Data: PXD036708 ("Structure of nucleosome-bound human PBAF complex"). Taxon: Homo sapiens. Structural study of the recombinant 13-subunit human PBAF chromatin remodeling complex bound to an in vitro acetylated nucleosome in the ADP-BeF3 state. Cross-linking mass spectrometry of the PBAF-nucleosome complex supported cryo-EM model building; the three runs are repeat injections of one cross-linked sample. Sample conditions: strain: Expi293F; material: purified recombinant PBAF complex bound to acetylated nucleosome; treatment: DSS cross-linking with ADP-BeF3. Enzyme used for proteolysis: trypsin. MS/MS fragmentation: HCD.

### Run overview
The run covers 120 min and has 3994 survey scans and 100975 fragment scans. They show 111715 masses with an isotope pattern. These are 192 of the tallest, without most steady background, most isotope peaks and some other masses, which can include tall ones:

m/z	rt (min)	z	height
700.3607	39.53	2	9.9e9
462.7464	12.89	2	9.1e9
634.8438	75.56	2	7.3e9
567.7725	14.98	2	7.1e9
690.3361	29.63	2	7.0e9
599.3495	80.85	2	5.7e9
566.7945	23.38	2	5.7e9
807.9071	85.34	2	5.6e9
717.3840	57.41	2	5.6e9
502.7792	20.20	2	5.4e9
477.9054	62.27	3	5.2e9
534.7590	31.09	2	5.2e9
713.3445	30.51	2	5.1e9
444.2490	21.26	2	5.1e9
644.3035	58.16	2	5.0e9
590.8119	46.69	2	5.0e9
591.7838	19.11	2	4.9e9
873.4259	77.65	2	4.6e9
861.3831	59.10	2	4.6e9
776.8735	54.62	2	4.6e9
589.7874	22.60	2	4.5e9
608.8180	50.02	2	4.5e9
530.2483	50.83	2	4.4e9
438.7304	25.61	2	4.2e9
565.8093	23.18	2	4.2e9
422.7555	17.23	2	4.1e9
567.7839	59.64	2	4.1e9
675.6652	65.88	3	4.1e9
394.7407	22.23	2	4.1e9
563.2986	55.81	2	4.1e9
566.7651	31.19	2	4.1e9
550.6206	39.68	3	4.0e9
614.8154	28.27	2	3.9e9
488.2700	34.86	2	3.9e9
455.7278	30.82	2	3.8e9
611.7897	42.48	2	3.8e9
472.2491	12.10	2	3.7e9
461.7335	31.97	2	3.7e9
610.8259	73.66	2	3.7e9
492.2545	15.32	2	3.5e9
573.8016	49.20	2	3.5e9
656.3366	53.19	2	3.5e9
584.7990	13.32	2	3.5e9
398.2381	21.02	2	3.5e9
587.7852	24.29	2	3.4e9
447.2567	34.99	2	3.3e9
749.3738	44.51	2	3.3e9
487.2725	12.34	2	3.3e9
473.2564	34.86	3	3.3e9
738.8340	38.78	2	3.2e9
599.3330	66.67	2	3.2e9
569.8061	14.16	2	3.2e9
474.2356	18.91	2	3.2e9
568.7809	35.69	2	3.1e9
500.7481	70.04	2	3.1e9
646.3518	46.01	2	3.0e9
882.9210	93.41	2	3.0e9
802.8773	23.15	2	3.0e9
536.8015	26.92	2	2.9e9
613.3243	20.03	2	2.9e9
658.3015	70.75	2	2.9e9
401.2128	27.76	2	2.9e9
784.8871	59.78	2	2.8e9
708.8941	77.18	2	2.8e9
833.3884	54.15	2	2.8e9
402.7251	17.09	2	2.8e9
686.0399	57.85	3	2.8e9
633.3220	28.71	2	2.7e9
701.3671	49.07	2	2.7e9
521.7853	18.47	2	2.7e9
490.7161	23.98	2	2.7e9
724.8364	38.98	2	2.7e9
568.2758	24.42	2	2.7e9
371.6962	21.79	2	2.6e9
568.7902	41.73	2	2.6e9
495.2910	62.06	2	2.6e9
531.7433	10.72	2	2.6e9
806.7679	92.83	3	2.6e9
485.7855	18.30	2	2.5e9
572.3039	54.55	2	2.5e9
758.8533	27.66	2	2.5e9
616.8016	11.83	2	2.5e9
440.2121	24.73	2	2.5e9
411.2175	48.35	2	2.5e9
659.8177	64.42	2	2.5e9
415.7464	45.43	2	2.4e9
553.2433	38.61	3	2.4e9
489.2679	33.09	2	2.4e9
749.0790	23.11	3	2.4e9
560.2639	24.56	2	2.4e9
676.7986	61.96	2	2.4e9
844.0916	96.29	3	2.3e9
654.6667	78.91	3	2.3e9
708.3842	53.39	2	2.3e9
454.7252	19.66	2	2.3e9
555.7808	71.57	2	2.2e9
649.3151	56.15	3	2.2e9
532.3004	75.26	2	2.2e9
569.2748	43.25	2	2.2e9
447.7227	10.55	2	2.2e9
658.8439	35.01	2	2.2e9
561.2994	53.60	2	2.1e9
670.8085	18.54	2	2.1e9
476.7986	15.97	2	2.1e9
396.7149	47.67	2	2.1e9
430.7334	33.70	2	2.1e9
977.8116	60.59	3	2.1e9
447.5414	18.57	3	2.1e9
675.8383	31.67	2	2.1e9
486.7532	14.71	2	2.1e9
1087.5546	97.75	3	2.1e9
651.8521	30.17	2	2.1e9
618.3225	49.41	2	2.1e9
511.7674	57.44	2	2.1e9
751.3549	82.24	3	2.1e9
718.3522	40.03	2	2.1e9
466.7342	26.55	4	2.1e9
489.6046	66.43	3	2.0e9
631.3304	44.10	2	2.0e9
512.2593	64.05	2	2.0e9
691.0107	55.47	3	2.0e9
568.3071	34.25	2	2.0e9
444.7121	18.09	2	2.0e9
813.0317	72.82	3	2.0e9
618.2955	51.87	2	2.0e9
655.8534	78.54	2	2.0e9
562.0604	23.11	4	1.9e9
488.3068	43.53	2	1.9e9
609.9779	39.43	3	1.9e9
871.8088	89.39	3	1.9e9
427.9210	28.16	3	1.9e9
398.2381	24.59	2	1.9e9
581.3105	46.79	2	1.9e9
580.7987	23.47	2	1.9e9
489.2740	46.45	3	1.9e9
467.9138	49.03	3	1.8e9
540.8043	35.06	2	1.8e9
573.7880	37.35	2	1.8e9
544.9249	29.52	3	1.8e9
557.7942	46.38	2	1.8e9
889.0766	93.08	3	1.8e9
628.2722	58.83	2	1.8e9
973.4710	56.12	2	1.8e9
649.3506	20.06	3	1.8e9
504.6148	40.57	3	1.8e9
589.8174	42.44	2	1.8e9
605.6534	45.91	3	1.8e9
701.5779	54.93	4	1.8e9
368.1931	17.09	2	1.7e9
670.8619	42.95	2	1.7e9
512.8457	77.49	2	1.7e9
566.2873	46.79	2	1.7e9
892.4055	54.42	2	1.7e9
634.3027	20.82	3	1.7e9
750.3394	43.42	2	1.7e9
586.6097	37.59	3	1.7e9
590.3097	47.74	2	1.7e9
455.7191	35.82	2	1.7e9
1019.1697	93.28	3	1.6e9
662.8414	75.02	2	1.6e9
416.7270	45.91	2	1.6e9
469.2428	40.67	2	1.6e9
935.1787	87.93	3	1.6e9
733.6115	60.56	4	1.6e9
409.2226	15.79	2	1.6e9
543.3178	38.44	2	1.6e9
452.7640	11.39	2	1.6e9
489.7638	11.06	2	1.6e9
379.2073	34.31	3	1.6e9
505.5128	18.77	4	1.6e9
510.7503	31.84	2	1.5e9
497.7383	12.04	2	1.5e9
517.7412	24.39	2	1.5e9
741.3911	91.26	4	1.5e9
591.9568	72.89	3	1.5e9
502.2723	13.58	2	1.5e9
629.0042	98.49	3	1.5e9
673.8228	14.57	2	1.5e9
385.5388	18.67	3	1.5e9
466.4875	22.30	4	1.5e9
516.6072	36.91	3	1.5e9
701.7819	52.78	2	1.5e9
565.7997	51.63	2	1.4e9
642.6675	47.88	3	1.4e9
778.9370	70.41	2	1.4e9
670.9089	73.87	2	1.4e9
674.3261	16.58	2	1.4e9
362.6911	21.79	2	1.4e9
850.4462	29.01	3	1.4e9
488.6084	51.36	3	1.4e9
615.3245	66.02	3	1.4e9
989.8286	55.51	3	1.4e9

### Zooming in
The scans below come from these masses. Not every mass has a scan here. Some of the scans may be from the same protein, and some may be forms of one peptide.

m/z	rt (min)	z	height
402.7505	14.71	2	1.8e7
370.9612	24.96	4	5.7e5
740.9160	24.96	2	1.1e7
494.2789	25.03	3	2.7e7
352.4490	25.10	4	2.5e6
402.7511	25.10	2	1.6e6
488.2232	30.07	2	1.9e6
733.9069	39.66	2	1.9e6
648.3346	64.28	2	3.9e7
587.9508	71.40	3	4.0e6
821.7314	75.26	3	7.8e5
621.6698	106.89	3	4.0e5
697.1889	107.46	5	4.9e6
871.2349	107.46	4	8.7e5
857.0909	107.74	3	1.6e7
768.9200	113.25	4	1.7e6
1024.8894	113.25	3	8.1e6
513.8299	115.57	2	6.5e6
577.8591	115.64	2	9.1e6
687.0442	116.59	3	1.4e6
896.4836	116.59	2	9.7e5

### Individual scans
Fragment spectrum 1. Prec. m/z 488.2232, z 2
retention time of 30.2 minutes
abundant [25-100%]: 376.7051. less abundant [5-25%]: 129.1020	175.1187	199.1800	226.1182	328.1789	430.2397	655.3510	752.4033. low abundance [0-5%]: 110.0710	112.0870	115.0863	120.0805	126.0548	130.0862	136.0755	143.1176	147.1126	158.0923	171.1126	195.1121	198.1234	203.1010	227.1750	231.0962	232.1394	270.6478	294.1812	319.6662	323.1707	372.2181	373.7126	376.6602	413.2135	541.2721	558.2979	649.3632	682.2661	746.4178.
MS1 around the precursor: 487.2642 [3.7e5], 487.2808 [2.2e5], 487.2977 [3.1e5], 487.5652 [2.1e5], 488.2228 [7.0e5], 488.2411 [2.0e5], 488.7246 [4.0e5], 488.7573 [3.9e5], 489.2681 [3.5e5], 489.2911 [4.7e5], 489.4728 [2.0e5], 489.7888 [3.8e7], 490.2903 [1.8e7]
Interpretation: unknown

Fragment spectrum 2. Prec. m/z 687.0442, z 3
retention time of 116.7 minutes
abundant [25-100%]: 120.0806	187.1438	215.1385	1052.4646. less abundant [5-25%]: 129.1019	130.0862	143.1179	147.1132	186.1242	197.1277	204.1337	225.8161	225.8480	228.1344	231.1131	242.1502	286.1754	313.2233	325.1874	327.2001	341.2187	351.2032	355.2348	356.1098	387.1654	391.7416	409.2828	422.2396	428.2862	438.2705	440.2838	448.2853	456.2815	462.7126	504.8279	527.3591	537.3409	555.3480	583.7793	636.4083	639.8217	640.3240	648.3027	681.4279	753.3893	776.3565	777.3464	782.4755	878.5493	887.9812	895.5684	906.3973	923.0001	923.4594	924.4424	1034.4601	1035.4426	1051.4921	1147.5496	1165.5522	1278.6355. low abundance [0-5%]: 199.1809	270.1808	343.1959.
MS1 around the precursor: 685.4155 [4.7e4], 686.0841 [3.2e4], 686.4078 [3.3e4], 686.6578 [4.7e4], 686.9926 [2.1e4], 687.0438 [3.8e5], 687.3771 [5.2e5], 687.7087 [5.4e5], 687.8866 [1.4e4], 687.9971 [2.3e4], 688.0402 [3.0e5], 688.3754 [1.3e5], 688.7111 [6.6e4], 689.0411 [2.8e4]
Interpretation: TLAGLVVQLLQFQED[Dehydrated]AFGK (tentative); alternatively TLAGLVVQLLQFQE[Dehydrated]DAFGK (doubtful)
The doubt is over which residue is modified.
Source protein: SWI/SNF complex subunit SMARCC1 (SMARCC1, Q92922)
Marked peaks (top candidate): 120.0806 imm(F); 129.1019 y1-H2O; 130.0862 y1-NH3; 147.1132 y1; 186.1242 y2-H2O; 187.1438 a2; 197.1277 b2-H2O; 204.1337 y2; 215.1385 b2; 228.1344 VQ internal; 242.1502 QL internal; 270.1808 GLV internal; 286.1754 b3; 325.1874 b4-H2O; 327.2001 VVQ internal; 341.2187 VQL internal; 343.1959 b4; 351.2032 y3; 355.2348 QLL internal; 422.2396 y4; 428.2862 a5; 438.2705 b5-H2O; 440.2838 LVVQ internal; 456.2815 b5; 527.3591 a6; 537.3409 b6-H2O; 555.3480 b6; 636.4083 b7-H2O; 648.3027 y6; 776.3565 y7; 782.4755 b8; 895.5684 b9; 906.3973 y8-NH3; 923.0001 y17(2+); 1034.4601 y9-NH3; 1051.4921 y9; 1147.5496 y10-NH3

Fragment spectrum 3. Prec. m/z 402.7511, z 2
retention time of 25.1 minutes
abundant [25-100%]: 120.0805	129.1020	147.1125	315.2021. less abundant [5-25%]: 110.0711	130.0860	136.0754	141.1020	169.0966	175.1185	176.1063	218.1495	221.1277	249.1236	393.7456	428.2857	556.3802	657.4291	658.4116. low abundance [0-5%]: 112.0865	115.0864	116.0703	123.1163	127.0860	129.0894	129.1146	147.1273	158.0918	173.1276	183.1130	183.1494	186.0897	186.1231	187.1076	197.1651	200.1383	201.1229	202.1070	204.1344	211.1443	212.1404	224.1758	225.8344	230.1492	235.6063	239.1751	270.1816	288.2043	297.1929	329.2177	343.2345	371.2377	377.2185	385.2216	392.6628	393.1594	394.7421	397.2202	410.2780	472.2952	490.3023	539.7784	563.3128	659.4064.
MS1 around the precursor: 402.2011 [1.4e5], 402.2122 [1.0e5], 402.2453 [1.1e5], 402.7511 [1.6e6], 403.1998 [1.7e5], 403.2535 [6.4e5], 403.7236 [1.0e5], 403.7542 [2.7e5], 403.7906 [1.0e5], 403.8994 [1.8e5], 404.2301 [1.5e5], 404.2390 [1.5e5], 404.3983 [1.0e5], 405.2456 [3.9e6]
Interpretation: FTKLPAK (confident)
Source protein: SWI/SNF complex subunit SMARCC1 (SMARCC1, Q92922)
Marked peaks: 120.0805 imm(F); 129.1020 y1-H2O; 130.0860 y1-NH3; 141.1020 PA-CO internal; 147.1125 y1; 169.0966 PA internal; 183.1494 LP-CO internal; 200.1383 y2-H2O; 201.1229 y2-NH3; 211.1443 LP internal; 212.1404 TK-H2O internal; 218.1495 y2; 221.1277 a2; 230.1492 TK internal; 249.1236 b2; 270.1816 y5-NH3(2+); 297.1929 y3-H2O; 315.2021 y3; 329.2177 y6(2+); 343.2345 TKL internal; 377.2185 b3; 393.7456 parent-H2O(2+); 410.2780 y4-H2O; 428.2857 y4; 472.2952 b4-H2O; 490.3023 b4; 556.3802 y5; 657.4291 y6

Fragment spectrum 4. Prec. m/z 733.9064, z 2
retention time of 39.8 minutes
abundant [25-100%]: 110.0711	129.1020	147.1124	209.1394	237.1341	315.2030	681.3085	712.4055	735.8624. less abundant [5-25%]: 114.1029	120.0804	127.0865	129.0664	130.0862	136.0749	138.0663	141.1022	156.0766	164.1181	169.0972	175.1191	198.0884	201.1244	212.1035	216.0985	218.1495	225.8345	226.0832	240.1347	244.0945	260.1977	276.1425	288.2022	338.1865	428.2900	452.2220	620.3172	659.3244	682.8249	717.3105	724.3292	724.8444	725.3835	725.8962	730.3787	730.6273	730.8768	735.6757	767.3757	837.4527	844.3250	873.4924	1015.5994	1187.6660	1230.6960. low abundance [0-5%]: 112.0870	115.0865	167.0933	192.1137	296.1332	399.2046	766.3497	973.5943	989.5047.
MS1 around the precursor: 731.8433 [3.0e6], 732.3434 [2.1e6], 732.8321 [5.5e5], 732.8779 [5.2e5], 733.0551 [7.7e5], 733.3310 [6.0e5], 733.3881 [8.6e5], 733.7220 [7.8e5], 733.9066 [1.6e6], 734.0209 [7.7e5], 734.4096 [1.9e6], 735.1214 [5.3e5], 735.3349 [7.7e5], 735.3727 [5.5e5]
Compared with scan 3, this peptide measures about 662.31 Da heavier. Shared peaks include that scan's y1, y2, y3 and y4.
Interpretation: HVTNPAFTK[Carbamyl]LPAK (fairly confident)
Source protein: SWI/SNF complex subunit SMARCC1 (SMARCC1, Q92922)
Marked peaks: 110.0711 imm(H); 120.0804 imm(F); 129.1020 y1-H2O; 130.0862 y1-NH3; 141.1022 PA-CO internal; 147.1124 y1; 169.0972 PA internal; 198.0884 TN-H2O internal; 201.1244 y2-NH3; 209.1394 a2; 212.1035 NP internal; 216.0985 TN internal; 218.1495 y2; 237.1341 b2; 315.2030 y3; 338.1865 b3; 428.2900 y4; 452.2220 b4; 620.3172 b6; 725.3835 parent-NH3(2+); 767.3757 b7; 1015.5994 y9; 1230.6960 y11

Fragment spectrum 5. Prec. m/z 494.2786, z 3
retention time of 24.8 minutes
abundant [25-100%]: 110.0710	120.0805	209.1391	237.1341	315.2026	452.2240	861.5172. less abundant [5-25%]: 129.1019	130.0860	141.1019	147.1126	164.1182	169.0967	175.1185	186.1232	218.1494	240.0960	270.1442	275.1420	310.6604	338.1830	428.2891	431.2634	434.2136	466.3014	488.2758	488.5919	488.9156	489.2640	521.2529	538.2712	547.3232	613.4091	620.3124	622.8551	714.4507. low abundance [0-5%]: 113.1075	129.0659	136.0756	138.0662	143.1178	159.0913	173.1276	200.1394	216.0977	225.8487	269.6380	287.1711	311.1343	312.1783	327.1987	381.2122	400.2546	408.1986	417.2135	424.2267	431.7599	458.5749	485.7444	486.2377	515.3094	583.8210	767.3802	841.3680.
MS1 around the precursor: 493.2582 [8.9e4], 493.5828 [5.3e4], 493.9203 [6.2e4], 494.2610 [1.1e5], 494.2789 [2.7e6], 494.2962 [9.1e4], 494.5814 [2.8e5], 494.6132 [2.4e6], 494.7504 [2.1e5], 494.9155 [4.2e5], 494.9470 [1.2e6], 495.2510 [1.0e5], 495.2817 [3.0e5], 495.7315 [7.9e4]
Compared with scan 4, the neutral mass is about 14.02 Da heavier. Recurring here: that scan's b3, b4, b6, b7, y1, y2, y3 and y4.
Interpretation: HVTNPAFTK[Carbamidomethyl]LPAK (fairly confident)
Source protein: SWI/SNF complex subunit SMARCC1 (SMARCC1, Q92922)
Marked peaks: 110.0710 imm(H); 120.0805 imm(F); 129.1019 y1-H2O; 130.0860 y1-NH3; 141.1019 PA-CO internal; 147.1126 y1; 169.0967 PA internal; 200.1394 y2-H2O; 209.1391 a2; 216.0977 TN internal; 218.1494 y2; 237.1341 b2; 275.1420 b5(2+); 287.1711 TK[Carbamidomethyl] internal; 310.6604 b6(2+); 315.2026 y3; 338.1830 b3; 400.2546 TK[Carbamidomethyl]L internal; 417.2135 PAFT internal; 424.2267 a4; 428.2891 y4; 431.2634 y7(2+); 434.2136 b4-H2O; 452.2240 b4; 488.2758 parent-H2O(3+); 515.3094 y9(2+); 547.3232 FTK[Carbamidomethyl]L internal; 583.8210 b10(2+); 613.4091 y5; 620.3124 b6; 622.8551 y11(2+); 714.4507 y6; 767.3802 b7; 861.5172 y7

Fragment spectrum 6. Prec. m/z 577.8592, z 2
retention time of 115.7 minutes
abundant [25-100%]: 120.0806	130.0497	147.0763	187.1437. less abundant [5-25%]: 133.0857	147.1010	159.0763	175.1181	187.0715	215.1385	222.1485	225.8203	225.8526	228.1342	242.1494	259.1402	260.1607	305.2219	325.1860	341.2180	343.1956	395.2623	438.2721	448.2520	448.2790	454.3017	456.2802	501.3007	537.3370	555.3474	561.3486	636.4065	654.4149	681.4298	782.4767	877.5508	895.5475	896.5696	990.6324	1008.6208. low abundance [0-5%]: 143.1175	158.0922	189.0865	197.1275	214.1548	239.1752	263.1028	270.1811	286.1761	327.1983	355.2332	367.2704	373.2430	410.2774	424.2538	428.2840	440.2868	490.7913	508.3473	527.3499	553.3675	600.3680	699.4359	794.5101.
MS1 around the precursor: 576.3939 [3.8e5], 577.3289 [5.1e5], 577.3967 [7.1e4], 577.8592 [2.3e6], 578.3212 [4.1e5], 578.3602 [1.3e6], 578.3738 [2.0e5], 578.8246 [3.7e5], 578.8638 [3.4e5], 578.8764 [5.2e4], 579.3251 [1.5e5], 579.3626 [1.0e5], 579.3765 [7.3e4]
Interpretation: TLAGLVVQLLQ (confident)
Source protein: SWI/SNF complex subunit SMARCC1 (SMARCC1, Q92922)
Marked peaks: 130.0497 y1-NH3; 147.0763 y1; 187.1437 a2; 197.1275 b2-H2O; 215.1385 b2; 228.1342 VQ internal; 242.1494 y2-H2O; 260.1607 y2; 270.1811 GLV internal; 286.1761 b3; 325.1860 b4-H2O; 327.1983 VVQ internal; 341.2180 VQL internal; 343.1956 b4; 355.2332 y3-H2O; 373.2430 y3; 428.2840 a5; 438.2721 b5-H2O; 440.2868 LVVQ internal; 454.3017 VQLL internal; 456.2802 b5; 501.3007 y4; 527.3499 a6; 537.3370 b6-H2O; 555.3474 b6; 600.3680 y5; 636.4065 b7-H2O; 654.4149 b7; 699.4359 y6; 782.4767 b8; 877.5508 b9-H2O; 990.6324 b10-H2O

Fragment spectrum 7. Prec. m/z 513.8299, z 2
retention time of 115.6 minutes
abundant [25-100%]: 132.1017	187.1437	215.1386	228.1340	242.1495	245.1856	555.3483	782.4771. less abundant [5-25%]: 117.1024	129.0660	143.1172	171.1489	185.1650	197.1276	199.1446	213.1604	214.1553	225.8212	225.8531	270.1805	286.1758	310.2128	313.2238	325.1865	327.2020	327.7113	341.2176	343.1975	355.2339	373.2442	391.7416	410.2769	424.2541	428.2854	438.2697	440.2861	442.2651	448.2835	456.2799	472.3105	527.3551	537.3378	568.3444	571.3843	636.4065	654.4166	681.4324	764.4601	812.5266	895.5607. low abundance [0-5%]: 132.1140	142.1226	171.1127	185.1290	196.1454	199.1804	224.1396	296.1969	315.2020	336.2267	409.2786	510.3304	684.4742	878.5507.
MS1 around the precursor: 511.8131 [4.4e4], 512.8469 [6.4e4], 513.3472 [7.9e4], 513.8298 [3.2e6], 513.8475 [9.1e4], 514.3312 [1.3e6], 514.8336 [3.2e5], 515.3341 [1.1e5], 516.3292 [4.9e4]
Against scan 6, the neutral mass is about 128.06 Da lighter. Recurring here: scan 6's b2, b3, b4, b5, b6, b7 and b8. Moved by the same mass: scan 6's y2 to 132.1017 (y1 here), y3 to 245.1856 (y2 here), y4 to 373.2442 (y3 here), y5 to 472.3105 (y4 here), y6 to 571.3843 (y5 here).
Interpretation: TLAGLVVQLL (confident)
Source protein: SWI/SNF complex subunit SMARCC1 (SMARCC1, Q92922)
Marked peaks: 129.0660 AG internal; 132.1017 y1; 143.1172 GL-CO internal; 171.1127 GL internal; 171.1489 VV-CO internal; 185.1290 LA internal; 185.1650 LV-CO internal; 187.1437 a2; 197.1276 b2-H2O; 199.1446 VV internal; 213.1604 LV internal; 214.1553 QL-CO internal; 215.1386 b2; 228.1340 VQ internal; 242.1495 QL internal; 245.1856 y2; 270.1805 GLV internal; 286.1758 b3; 315.2020 a4; 325.1865 b4-H2O; 327.2020 VVQ internal; 341.2176 VQL internal; 343.1975 b4; 355.2339 y3-H2O; 373.2442 y3; 428.2854 a5; 438.2697 b5-H2O; 440.2861 LVVQ internal; 456.2799 b5; 472.3105 y4; 527.3551 a6; 537.3378 b6-H2O; 555.3483 b6; 571.3843 y5; 636.4065 b7-H2O; 654.4166 b7; 764.4601 b8-H2O; 782.4771 b8; 812.5266 y8; 895.5607 b9

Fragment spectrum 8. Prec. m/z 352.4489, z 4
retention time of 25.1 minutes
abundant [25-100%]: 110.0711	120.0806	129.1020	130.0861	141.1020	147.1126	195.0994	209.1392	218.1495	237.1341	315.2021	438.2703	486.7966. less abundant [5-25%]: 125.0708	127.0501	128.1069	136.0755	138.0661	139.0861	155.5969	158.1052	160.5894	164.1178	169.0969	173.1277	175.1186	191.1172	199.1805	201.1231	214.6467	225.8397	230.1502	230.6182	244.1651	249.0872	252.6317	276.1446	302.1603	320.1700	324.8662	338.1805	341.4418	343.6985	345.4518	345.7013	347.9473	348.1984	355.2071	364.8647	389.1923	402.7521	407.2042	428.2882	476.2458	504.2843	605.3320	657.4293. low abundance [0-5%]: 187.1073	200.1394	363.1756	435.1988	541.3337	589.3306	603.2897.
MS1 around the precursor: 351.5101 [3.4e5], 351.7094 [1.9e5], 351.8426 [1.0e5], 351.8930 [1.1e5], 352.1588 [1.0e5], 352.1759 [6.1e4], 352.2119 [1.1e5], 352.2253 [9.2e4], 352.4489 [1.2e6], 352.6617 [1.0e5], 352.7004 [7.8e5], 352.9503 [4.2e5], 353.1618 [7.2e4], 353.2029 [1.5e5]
Compared with scan 5, the neutral mass is about 74.05 Da lighter. Recurring here: that scan's b2, b3, y1, y2, y3 and y4.
Interpretation: HVTN[Ammonia-loss]PAFTKLPAK (fairly confident)
Source protein: SWI/SNF complex subunit SMARCC1 (SMARCC1, Q92922)
Marked peaks: 110.0711 imm(H); 120.0806 imm(F); 129.1020 y1-H2O; 130.0861 y1-NH3; 141.1020 PA-CO internal; 147.1126 y1; 158.1052 y3(2+); 160.5894 b3-H2O(2+); 169.0969 PA internal; 200.1394 y2-H2O; 201.1231 y2-NH3; 209.1392 a2; 214.6467 y4(2+); 218.1495 y2; 230.1502 TK internal; 237.1341 b2; 315.2021 y3; 320.1700 b3-H2O; 324.8662 y9(3+); 338.1805 b3; 347.9473 parent-H2O(4+); 348.1984 parent-H2O(4+) 13C; 364.8647 b10(3+); 402.7521 y7(2+); 407.2042 a4; 428.2882 y4; 435.1988 b4; 438.2703 y8(2+); 486.7966 y9(2+); 603.2897 b6; 657.4293 y6

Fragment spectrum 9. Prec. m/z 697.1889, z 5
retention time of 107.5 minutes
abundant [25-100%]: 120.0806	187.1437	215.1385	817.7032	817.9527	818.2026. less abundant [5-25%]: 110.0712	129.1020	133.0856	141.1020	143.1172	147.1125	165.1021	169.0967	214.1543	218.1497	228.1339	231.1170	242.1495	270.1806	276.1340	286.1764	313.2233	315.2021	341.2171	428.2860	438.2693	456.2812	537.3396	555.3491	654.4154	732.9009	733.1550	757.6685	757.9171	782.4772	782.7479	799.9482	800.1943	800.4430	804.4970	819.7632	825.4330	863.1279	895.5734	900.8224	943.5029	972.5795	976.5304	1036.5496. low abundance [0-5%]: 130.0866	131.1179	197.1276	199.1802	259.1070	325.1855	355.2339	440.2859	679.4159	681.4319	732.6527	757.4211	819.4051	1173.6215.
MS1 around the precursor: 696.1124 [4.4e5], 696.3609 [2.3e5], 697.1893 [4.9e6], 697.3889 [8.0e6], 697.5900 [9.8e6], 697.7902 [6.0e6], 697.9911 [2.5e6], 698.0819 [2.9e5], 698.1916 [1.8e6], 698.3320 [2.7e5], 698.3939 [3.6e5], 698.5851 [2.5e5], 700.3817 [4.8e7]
Relative to scan 5, the neutral mass is about 2001.09 Da heavier. The peaks in common include scan 5's y1, y2, y3 and y4.
Interpretation: TLAGLVVQLLQFQEDAFGKHVTNPAFTKLPAK (confident)
Source protein: SWI/SNF complex subunit SMARCC1 (SMARCC1, Q92922)
Marked peaks: 110.0712 imm(H); 120.0806 imm(F); 129.1020 y1-H2O; 130.0866 y1-NH3; 141.1020 PA-CO internal; 147.1125 y1; 169.0967 PA internal; 187.1437 a2; 197.1276 b2-H2O; 214.1543 QL-CO internal; 215.1385 b2; 218.1497 y2; 228.1339 VQ internal; 242.1495 QL internal; 270.1806 y5-NH3(2+); 276.1340 QF internal; 286.1764 b3; 315.2021 y3; 325.1855 b4-H2O; 341.2171 VQL internal; 355.2339 QLL internal; 428.2860 y4; 438.2693 y8(2+); 440.2859 LVVQ internal; 456.2812 b5; 537.3396 b6-H2O; 555.3491 b6; 654.4154 b7; 782.4772 b8; 782.7479 y21(3+); 804.4970 y7; 825.4330 y22(3+); 863.1279 y23(3+); 900.8224 y24(3+); 943.5029 y25(3+); 972.5795 y9; 976.5304 y26(3+); 1173.6215 y21(2+)

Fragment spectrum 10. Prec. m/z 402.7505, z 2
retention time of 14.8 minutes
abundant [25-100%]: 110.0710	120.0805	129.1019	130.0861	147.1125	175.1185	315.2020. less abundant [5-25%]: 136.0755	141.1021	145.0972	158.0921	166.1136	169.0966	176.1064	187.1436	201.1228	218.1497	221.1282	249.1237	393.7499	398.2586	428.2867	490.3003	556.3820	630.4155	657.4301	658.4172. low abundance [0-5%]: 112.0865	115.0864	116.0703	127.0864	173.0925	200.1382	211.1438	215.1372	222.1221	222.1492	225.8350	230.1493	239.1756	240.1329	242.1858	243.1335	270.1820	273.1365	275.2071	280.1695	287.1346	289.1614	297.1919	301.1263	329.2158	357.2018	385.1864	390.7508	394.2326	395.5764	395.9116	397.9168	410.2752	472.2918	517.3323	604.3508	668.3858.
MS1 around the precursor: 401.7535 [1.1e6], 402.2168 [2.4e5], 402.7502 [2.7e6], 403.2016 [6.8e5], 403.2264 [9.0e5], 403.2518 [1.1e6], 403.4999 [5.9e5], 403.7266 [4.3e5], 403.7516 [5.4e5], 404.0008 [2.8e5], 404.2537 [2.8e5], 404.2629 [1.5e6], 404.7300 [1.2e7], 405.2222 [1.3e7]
Same precursor as scan 3, but 10 min earlier. Recurring here: that scan's b4, y1, y2, y3, y4, y5, y6 and y6(2+).
Interpretation: FTKLPAK (confident)
Source protein: SWI/SNF complex subunit SMARCC1 (SMARCC1, Q92922)
Marked peaks: 120.0805 imm(F); 129.1019 y1-H2O; 130.0861 y1-NH3; 141.1021 PA-CO internal; 147.1125 y1; 169.0966 PA internal; 200.1382 y2-H2O; 201.1228 y2-NH3; 211.1438 LP internal; 218.1497 y2; 221.1282 a2; 230.1493 TK internal; 242.1858 KL internal; 249.1237 b2; 270.1820 y5-NH3(2+); 297.1919 y3-H2O; 315.2020 y3; 329.2158 y6(2+); 393.7499 parent-H2O(2+); 410.2752 y4-H2O; 428.2867 y4; 472.2918 b4-H2O; 490.3003 b4; 556.3820 y5; 657.4301 y6

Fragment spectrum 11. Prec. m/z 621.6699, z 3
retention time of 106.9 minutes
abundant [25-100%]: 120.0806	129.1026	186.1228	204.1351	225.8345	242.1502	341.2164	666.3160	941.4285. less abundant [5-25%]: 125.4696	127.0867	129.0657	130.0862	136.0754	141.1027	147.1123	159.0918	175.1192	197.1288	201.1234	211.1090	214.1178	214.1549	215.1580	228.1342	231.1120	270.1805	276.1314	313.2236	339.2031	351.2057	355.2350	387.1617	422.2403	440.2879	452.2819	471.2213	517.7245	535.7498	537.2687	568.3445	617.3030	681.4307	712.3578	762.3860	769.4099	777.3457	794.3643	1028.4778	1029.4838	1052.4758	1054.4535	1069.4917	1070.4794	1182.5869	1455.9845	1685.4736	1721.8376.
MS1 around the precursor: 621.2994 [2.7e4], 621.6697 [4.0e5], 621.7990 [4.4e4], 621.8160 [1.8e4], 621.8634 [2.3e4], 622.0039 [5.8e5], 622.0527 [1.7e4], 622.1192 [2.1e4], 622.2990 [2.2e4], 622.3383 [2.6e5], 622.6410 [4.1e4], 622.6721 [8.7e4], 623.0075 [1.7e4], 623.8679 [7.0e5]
Interpretation: AGLVVQLLQFQEDAFGK (confident)
Source protein: SWI/SNF complex subunit SMARCC1 (SMARCC1, Q92922)
Marked peaks: 120.0806 imm(F); 129.0657 b2; 129.1026 y1-H2O; 130.0862 y1-NH3; 147.1123 y1; 186.1228 y2-H2O; 204.1351 y2; 214.1549 a3; 228.1342 VQ internal; 242.1502 b3; 270.1805 GLV internal; 313.2236 a4; 341.2164 b4; 351.2057 y3; 355.2350 QLL internal; 422.2403 y4; 440.2879 b5; 471.2213 y8(2+); 537.2687 y5; 568.3445 b6; 666.3160 y6; 681.4307 b7; 712.3578 y12(2+); 777.3457 y7-NH3; 794.3643 y7; 941.4285 y8; 1052.4758 y9-NH3; 1069.4917 y9; 1182.5869 y10

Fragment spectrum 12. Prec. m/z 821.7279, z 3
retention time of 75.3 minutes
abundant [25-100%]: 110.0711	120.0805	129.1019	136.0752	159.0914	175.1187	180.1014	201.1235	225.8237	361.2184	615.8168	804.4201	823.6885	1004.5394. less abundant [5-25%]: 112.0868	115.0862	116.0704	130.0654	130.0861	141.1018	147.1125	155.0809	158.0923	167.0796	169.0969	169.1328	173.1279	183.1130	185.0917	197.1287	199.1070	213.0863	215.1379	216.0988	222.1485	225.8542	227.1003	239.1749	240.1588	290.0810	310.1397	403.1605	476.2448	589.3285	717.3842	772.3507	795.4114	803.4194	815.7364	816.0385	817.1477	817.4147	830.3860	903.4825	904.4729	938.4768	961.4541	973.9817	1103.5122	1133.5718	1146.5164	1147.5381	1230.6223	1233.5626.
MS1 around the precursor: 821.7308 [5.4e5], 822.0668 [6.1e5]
Interpretation: DGGPATK[Carbamidomethyl]FWESPETVSQLDSVR (doubtful); alternatively [Carbamidomethyl]-DGGPATKFWESPETVSQLDSVR (doubtful); alternatively DGGPATKFWE[Carbamidomethyl]SPETVSQLDSVR (doubtful); alternatively D[Carbamidomethyl]GGPATKFWESPETVSQLDSVR (doubtful)
The doubt is over which residue is modified.
Source protein: SWI/SNF complex subunit SMARCC1 (SMARCC1, Q92922), if the peptide is right
Marked peaks (top candidate): 112.0868 imm(R-NH3); 120.0805 imm(F); 141.1018 PA-CO internal; 155.0809 GP internal; 158.0923 y1-NH3; 159.0914 imm(W); 167.0796 SP-H2O internal; 169.0969 PA internal; 173.1279 TV-CO internal; 175.1187 y1; 183.1130 TV-H2O internal; 185.0917 SP internal; 199.1070 PE-CO internal; 201.1235 TV internal; 216.0988 SQ internal; 227.1003 PE internal; 361.2184 y3; 403.1605 WES internal; 476.2448 y4; 589.3285 y5; 615.8168 y11(2+); 717.3842 y6; 804.4201 y7; 815.7364 parent-H2O(3+); 830.3860 b15(2+); 903.4825 y8; 973.9817 y16-H2O(2+); 1004.5394 y9; 1133.5718 y10; 1146.5164 b10; 1230.6223 y11; 1233.5626 b11

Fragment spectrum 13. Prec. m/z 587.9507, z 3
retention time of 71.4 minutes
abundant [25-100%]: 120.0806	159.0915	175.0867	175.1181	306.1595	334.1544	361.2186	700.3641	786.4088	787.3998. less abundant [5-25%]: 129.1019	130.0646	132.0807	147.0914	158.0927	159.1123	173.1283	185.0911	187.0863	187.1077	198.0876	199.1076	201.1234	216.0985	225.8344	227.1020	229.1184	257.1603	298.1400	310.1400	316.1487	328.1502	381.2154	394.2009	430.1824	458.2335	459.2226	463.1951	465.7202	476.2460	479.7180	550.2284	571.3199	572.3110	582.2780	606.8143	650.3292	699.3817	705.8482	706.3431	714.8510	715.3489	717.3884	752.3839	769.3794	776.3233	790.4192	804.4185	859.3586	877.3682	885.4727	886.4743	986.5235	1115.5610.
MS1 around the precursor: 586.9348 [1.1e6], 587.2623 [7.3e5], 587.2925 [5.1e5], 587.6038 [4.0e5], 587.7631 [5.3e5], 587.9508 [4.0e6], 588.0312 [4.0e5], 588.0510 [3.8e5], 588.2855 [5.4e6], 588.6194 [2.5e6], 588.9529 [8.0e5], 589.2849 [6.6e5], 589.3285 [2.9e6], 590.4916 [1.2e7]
Interpretation: none found

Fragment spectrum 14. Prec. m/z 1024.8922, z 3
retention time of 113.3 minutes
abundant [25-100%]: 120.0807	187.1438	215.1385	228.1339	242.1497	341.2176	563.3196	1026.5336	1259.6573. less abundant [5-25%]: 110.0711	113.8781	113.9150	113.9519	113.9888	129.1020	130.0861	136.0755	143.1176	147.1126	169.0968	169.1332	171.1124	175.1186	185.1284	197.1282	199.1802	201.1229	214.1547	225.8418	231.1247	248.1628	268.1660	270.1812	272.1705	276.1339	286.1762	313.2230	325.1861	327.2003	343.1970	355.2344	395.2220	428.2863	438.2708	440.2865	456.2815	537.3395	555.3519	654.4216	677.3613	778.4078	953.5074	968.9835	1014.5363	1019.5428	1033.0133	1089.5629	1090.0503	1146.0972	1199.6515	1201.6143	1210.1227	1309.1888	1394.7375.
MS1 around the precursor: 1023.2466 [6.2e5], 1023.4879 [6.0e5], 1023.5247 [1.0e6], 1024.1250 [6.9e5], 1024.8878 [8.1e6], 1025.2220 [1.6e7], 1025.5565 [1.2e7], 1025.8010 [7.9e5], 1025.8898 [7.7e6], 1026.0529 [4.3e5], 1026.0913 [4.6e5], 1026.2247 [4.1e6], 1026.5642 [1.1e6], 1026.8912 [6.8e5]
Against scan 9, this peptide measures about 409.25 Da lighter. The peaks in common include scan 9's b2, b3, b5, b6, b7 and y1. Shifted by that mass, divided by the ion's charge: scan 9's y9 to 563.3196 (y5 here), y21(2+) to 968.9835 (y17(2+) here).
Interpretation: TLAGLVVQLLQFQEDAFGKHVTNPAFTK (fairly confident)
Source protein: SWI/SNF complex subunit SMARCC1 (SMARCC1, Q92922)
Marked peaks: 110.0711 imm(H); 120.0807 imm(F); 129.1020 y1-H2O; 130.0861 y1-NH3; 143.1176 GL-CO internal; 147.1126 y1; 169.0968 PA internal; 171.1124 GL internal; 185.1284 LA internal; 187.1438 a2; 197.1282 b2-H2O; 201.1229 VT internal; 214.1547 QL-CO internal; 215.1385 b2; 228.1339 VQ internal; 242.1497 QL internal; 248.1628 y2; 268.1660 b3-H2O; 270.1812 GLV internal; 276.1339 QF internal; 286.1762 b3; 325.1861 b4-H2O; 327.2003 VVQ internal; 341.2176 VQL internal; 343.1970 b4; 355.2344 QLL internal; 428.2863 a5; 438.2708 b5-H2O; 440.2865 LVVQ internal; 456.2815 b5; 537.3395 b6-H2O; 555.3519 b6; 563.3196 y5; 654.4216 b7; 677.3613 y6; 778.4078 y7; 953.5074 y26(3+); 968.9835 y17(2+); 1014.5363 y9; 1033.0133 y18(2+); 1089.5629 y19(2+); 1146.0972 y20(2+); 1199.6515 y11; 1201.6143 y21-NH3(2+); 1210.1227 y21(2+); 1259.6573 y22(2+); 1309.1888 y23(2+)

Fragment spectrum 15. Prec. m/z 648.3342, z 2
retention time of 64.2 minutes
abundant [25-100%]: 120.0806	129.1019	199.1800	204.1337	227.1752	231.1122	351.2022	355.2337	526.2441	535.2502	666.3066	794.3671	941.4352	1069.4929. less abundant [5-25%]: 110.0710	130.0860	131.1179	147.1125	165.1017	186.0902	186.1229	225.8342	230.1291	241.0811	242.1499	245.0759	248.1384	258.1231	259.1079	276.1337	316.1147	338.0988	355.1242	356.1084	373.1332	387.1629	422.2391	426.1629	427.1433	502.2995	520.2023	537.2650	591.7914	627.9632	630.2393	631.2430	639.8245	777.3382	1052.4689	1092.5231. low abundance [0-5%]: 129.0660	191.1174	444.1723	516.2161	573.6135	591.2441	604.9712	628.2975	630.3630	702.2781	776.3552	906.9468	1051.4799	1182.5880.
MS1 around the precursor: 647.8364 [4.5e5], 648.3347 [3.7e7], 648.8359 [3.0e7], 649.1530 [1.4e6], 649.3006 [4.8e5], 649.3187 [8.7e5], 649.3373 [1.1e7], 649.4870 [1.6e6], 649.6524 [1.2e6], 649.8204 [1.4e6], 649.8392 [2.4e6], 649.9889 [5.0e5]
Compared with scan 11, this peptide measures about 567.33 Da lighter. The peaks in common include that scan's y2, y3, y4, y5, y6, y7, y8 and y9.
Interpretation: LLQFQEDAFGK (confident)
Source protein: SWI/SNF complex subunit SMARCC1 (SMARCC1, Q92922)
Marked peaks: 120.0806 imm(F); 129.1019 y1-H2O; 130.0860 y1-NH3; 147.1125 y1; 186.1229 y2-H2O; 199.1800 a2; 204.1337 y2; 227.1752 b2; 242.1499 LQ internal; 245.0759 ED internal; 248.1384 QF-CO internal; 276.1337 QF internal; 316.1147 EDA internal; 351.2022 y3; 355.1242 QED-H2O internal; 355.2337 b3; 373.1332 QED internal; 422.2391 y4; 444.1723 QEDA internal; 502.2995 b4; 520.2023 FQED internal; 526.2441 y9-H2O(2+); 535.2502 y9(2+); 537.2650 y5; 591.7914 y10(2+); 630.3630 b5; 639.8245 parent-NH3(2+); 666.3066 y6; 776.3552 y7-H2O; 777.3382 y7-NH3; 794.3671 y7; 941.4352 y8; 1051.4799 y9-H2O; 1052.4689 y9-NH3; 1069.4929 y9

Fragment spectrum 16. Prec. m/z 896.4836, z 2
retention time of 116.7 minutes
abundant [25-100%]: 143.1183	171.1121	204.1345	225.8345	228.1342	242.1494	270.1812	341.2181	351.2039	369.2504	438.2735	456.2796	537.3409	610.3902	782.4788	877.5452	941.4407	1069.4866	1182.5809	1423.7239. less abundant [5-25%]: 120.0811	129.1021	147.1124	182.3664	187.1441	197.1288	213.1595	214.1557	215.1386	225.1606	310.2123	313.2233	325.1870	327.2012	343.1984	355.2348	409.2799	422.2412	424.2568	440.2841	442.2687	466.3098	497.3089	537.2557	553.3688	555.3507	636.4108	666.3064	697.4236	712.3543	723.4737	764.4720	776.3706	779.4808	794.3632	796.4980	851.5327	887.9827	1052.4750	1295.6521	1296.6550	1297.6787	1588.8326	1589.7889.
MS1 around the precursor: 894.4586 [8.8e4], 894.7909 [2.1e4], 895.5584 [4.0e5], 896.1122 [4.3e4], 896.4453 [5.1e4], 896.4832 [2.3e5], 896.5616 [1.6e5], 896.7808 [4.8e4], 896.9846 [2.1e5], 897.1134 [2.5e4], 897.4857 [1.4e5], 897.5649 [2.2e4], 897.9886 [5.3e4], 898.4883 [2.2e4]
Compared with scan 11, this peptide measures about 71.04 Da lighter. Recurring here: scan 11's y3, y4, y6, y7, y8, y9, y10 and y12(2+). Moved by the same mass: that scan's b3 to 171.1121 (b2 here), b4 to 270.1812 (b3 here), b5 to 369.2504 (b4 here), b6 to 497.3089 (b5 here), b7 to 610.3902 (b6 here).
Interpretation: GLVVQLLQFQEDAFGK (confident)
Source protein: SWI/SNF complex subunit SMARCC1 (SMARCC1, Q92922)
Marked peaks: 120.0811 imm(F); 129.1021 y1-H2O; 143.1183 a2; 147.1124 y1; 171.1121 b2; 204.1345 y2; 213.1595 LV internal; 214.1557 QL-CO internal; 228.1342 VQ internal; 242.1494 QL internal; 270.1812 b3; 327.2012 VVQ internal; 341.2181 VQL internal; 351.2039 y3; 355.2348 QLL internal; 369.2504 b4; 422.2412 y4; 440.2841 LVVQ internal; 497.3089 b5; 610.3902 b6; 666.3064 y6; 712.3543 y12(2+); 723.4737 b7; 776.3706 y7-H2O; 794.3632 y7; 851.5327 b8; 887.9827 parent-NH3(2+); 941.4407 y8; 1052.4750 y9-NH3; 1069.4866 y9; 1182.5809 y10; 1295.6521 y11; 1296.6550 y11 13C; 1423.7239 y12; 1588.8326 b14

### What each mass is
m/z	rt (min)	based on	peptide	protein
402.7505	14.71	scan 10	FTKLPAK	SMARCC1
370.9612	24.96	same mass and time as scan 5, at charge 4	HVTNPAFTK[Carbamidomethyl]LPAK	SMARCC1
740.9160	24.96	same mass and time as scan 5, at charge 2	HVTNPAFTK[Carbamidomethyl]LPAK	SMARCC1
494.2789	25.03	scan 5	HVTNPAFTK[Carbamidomethyl]LPAK	SMARCC1
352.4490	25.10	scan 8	HVTN[Ammonia-loss]PAFTKLPAK	SMARCC1
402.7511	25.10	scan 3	FTKLPAK	SMARCC1
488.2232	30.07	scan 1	not assigned	-
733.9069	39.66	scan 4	HVTNPAFTK[Carbamyl]LPAK	SMARCC1
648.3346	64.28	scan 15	LLQFQEDAFGK	SMARCC1
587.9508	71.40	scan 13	not assigned	-
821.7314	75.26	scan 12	DGGPATK[Carbamidomethyl]FWESPETVSQLDSVR (only a guess)	SMARCC1, if the peptide is right
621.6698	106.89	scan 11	AGLVVQLLQFQEDAFGK	SMARCC1
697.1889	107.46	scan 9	TLAGLVVQLLQFQEDAFGKHVTNPAFTKLPAK	SMARCC1
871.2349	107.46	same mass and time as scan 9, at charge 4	TLAGLVVQLLQFQEDAFGKHVTNPAFTKLPAK	SMARCC1
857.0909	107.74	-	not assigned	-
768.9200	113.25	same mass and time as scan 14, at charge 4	TLAGLVVQLLQFQEDAFGKHVTNPAFTK	SMARCC1
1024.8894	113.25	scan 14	TLAGLVVQLLQFQEDAFGKHVTNPAFTK	SMARCC1
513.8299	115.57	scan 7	TLAGLVVQLL	SMARCC1
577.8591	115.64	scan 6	TLAGLVVQLLQ	SMARCC1
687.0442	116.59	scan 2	TLAGLVVQLLQFQED[Dehydrated]AFGK (site uncertain)	SMARCC1
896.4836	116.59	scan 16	GLVVQLLQFQEDAFGK	SMARCC1

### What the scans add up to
- Scans 2, 3, 4, 5, 6, 7, 8, 9, 10, 11, 14, 15 and 16: 10 peptides of SWI/SNF complex subunit SMARCC1 (SMARCC1, Q92922). These scans cover residues 76-107 of its 1105 residues. Scan 12 may belong here too.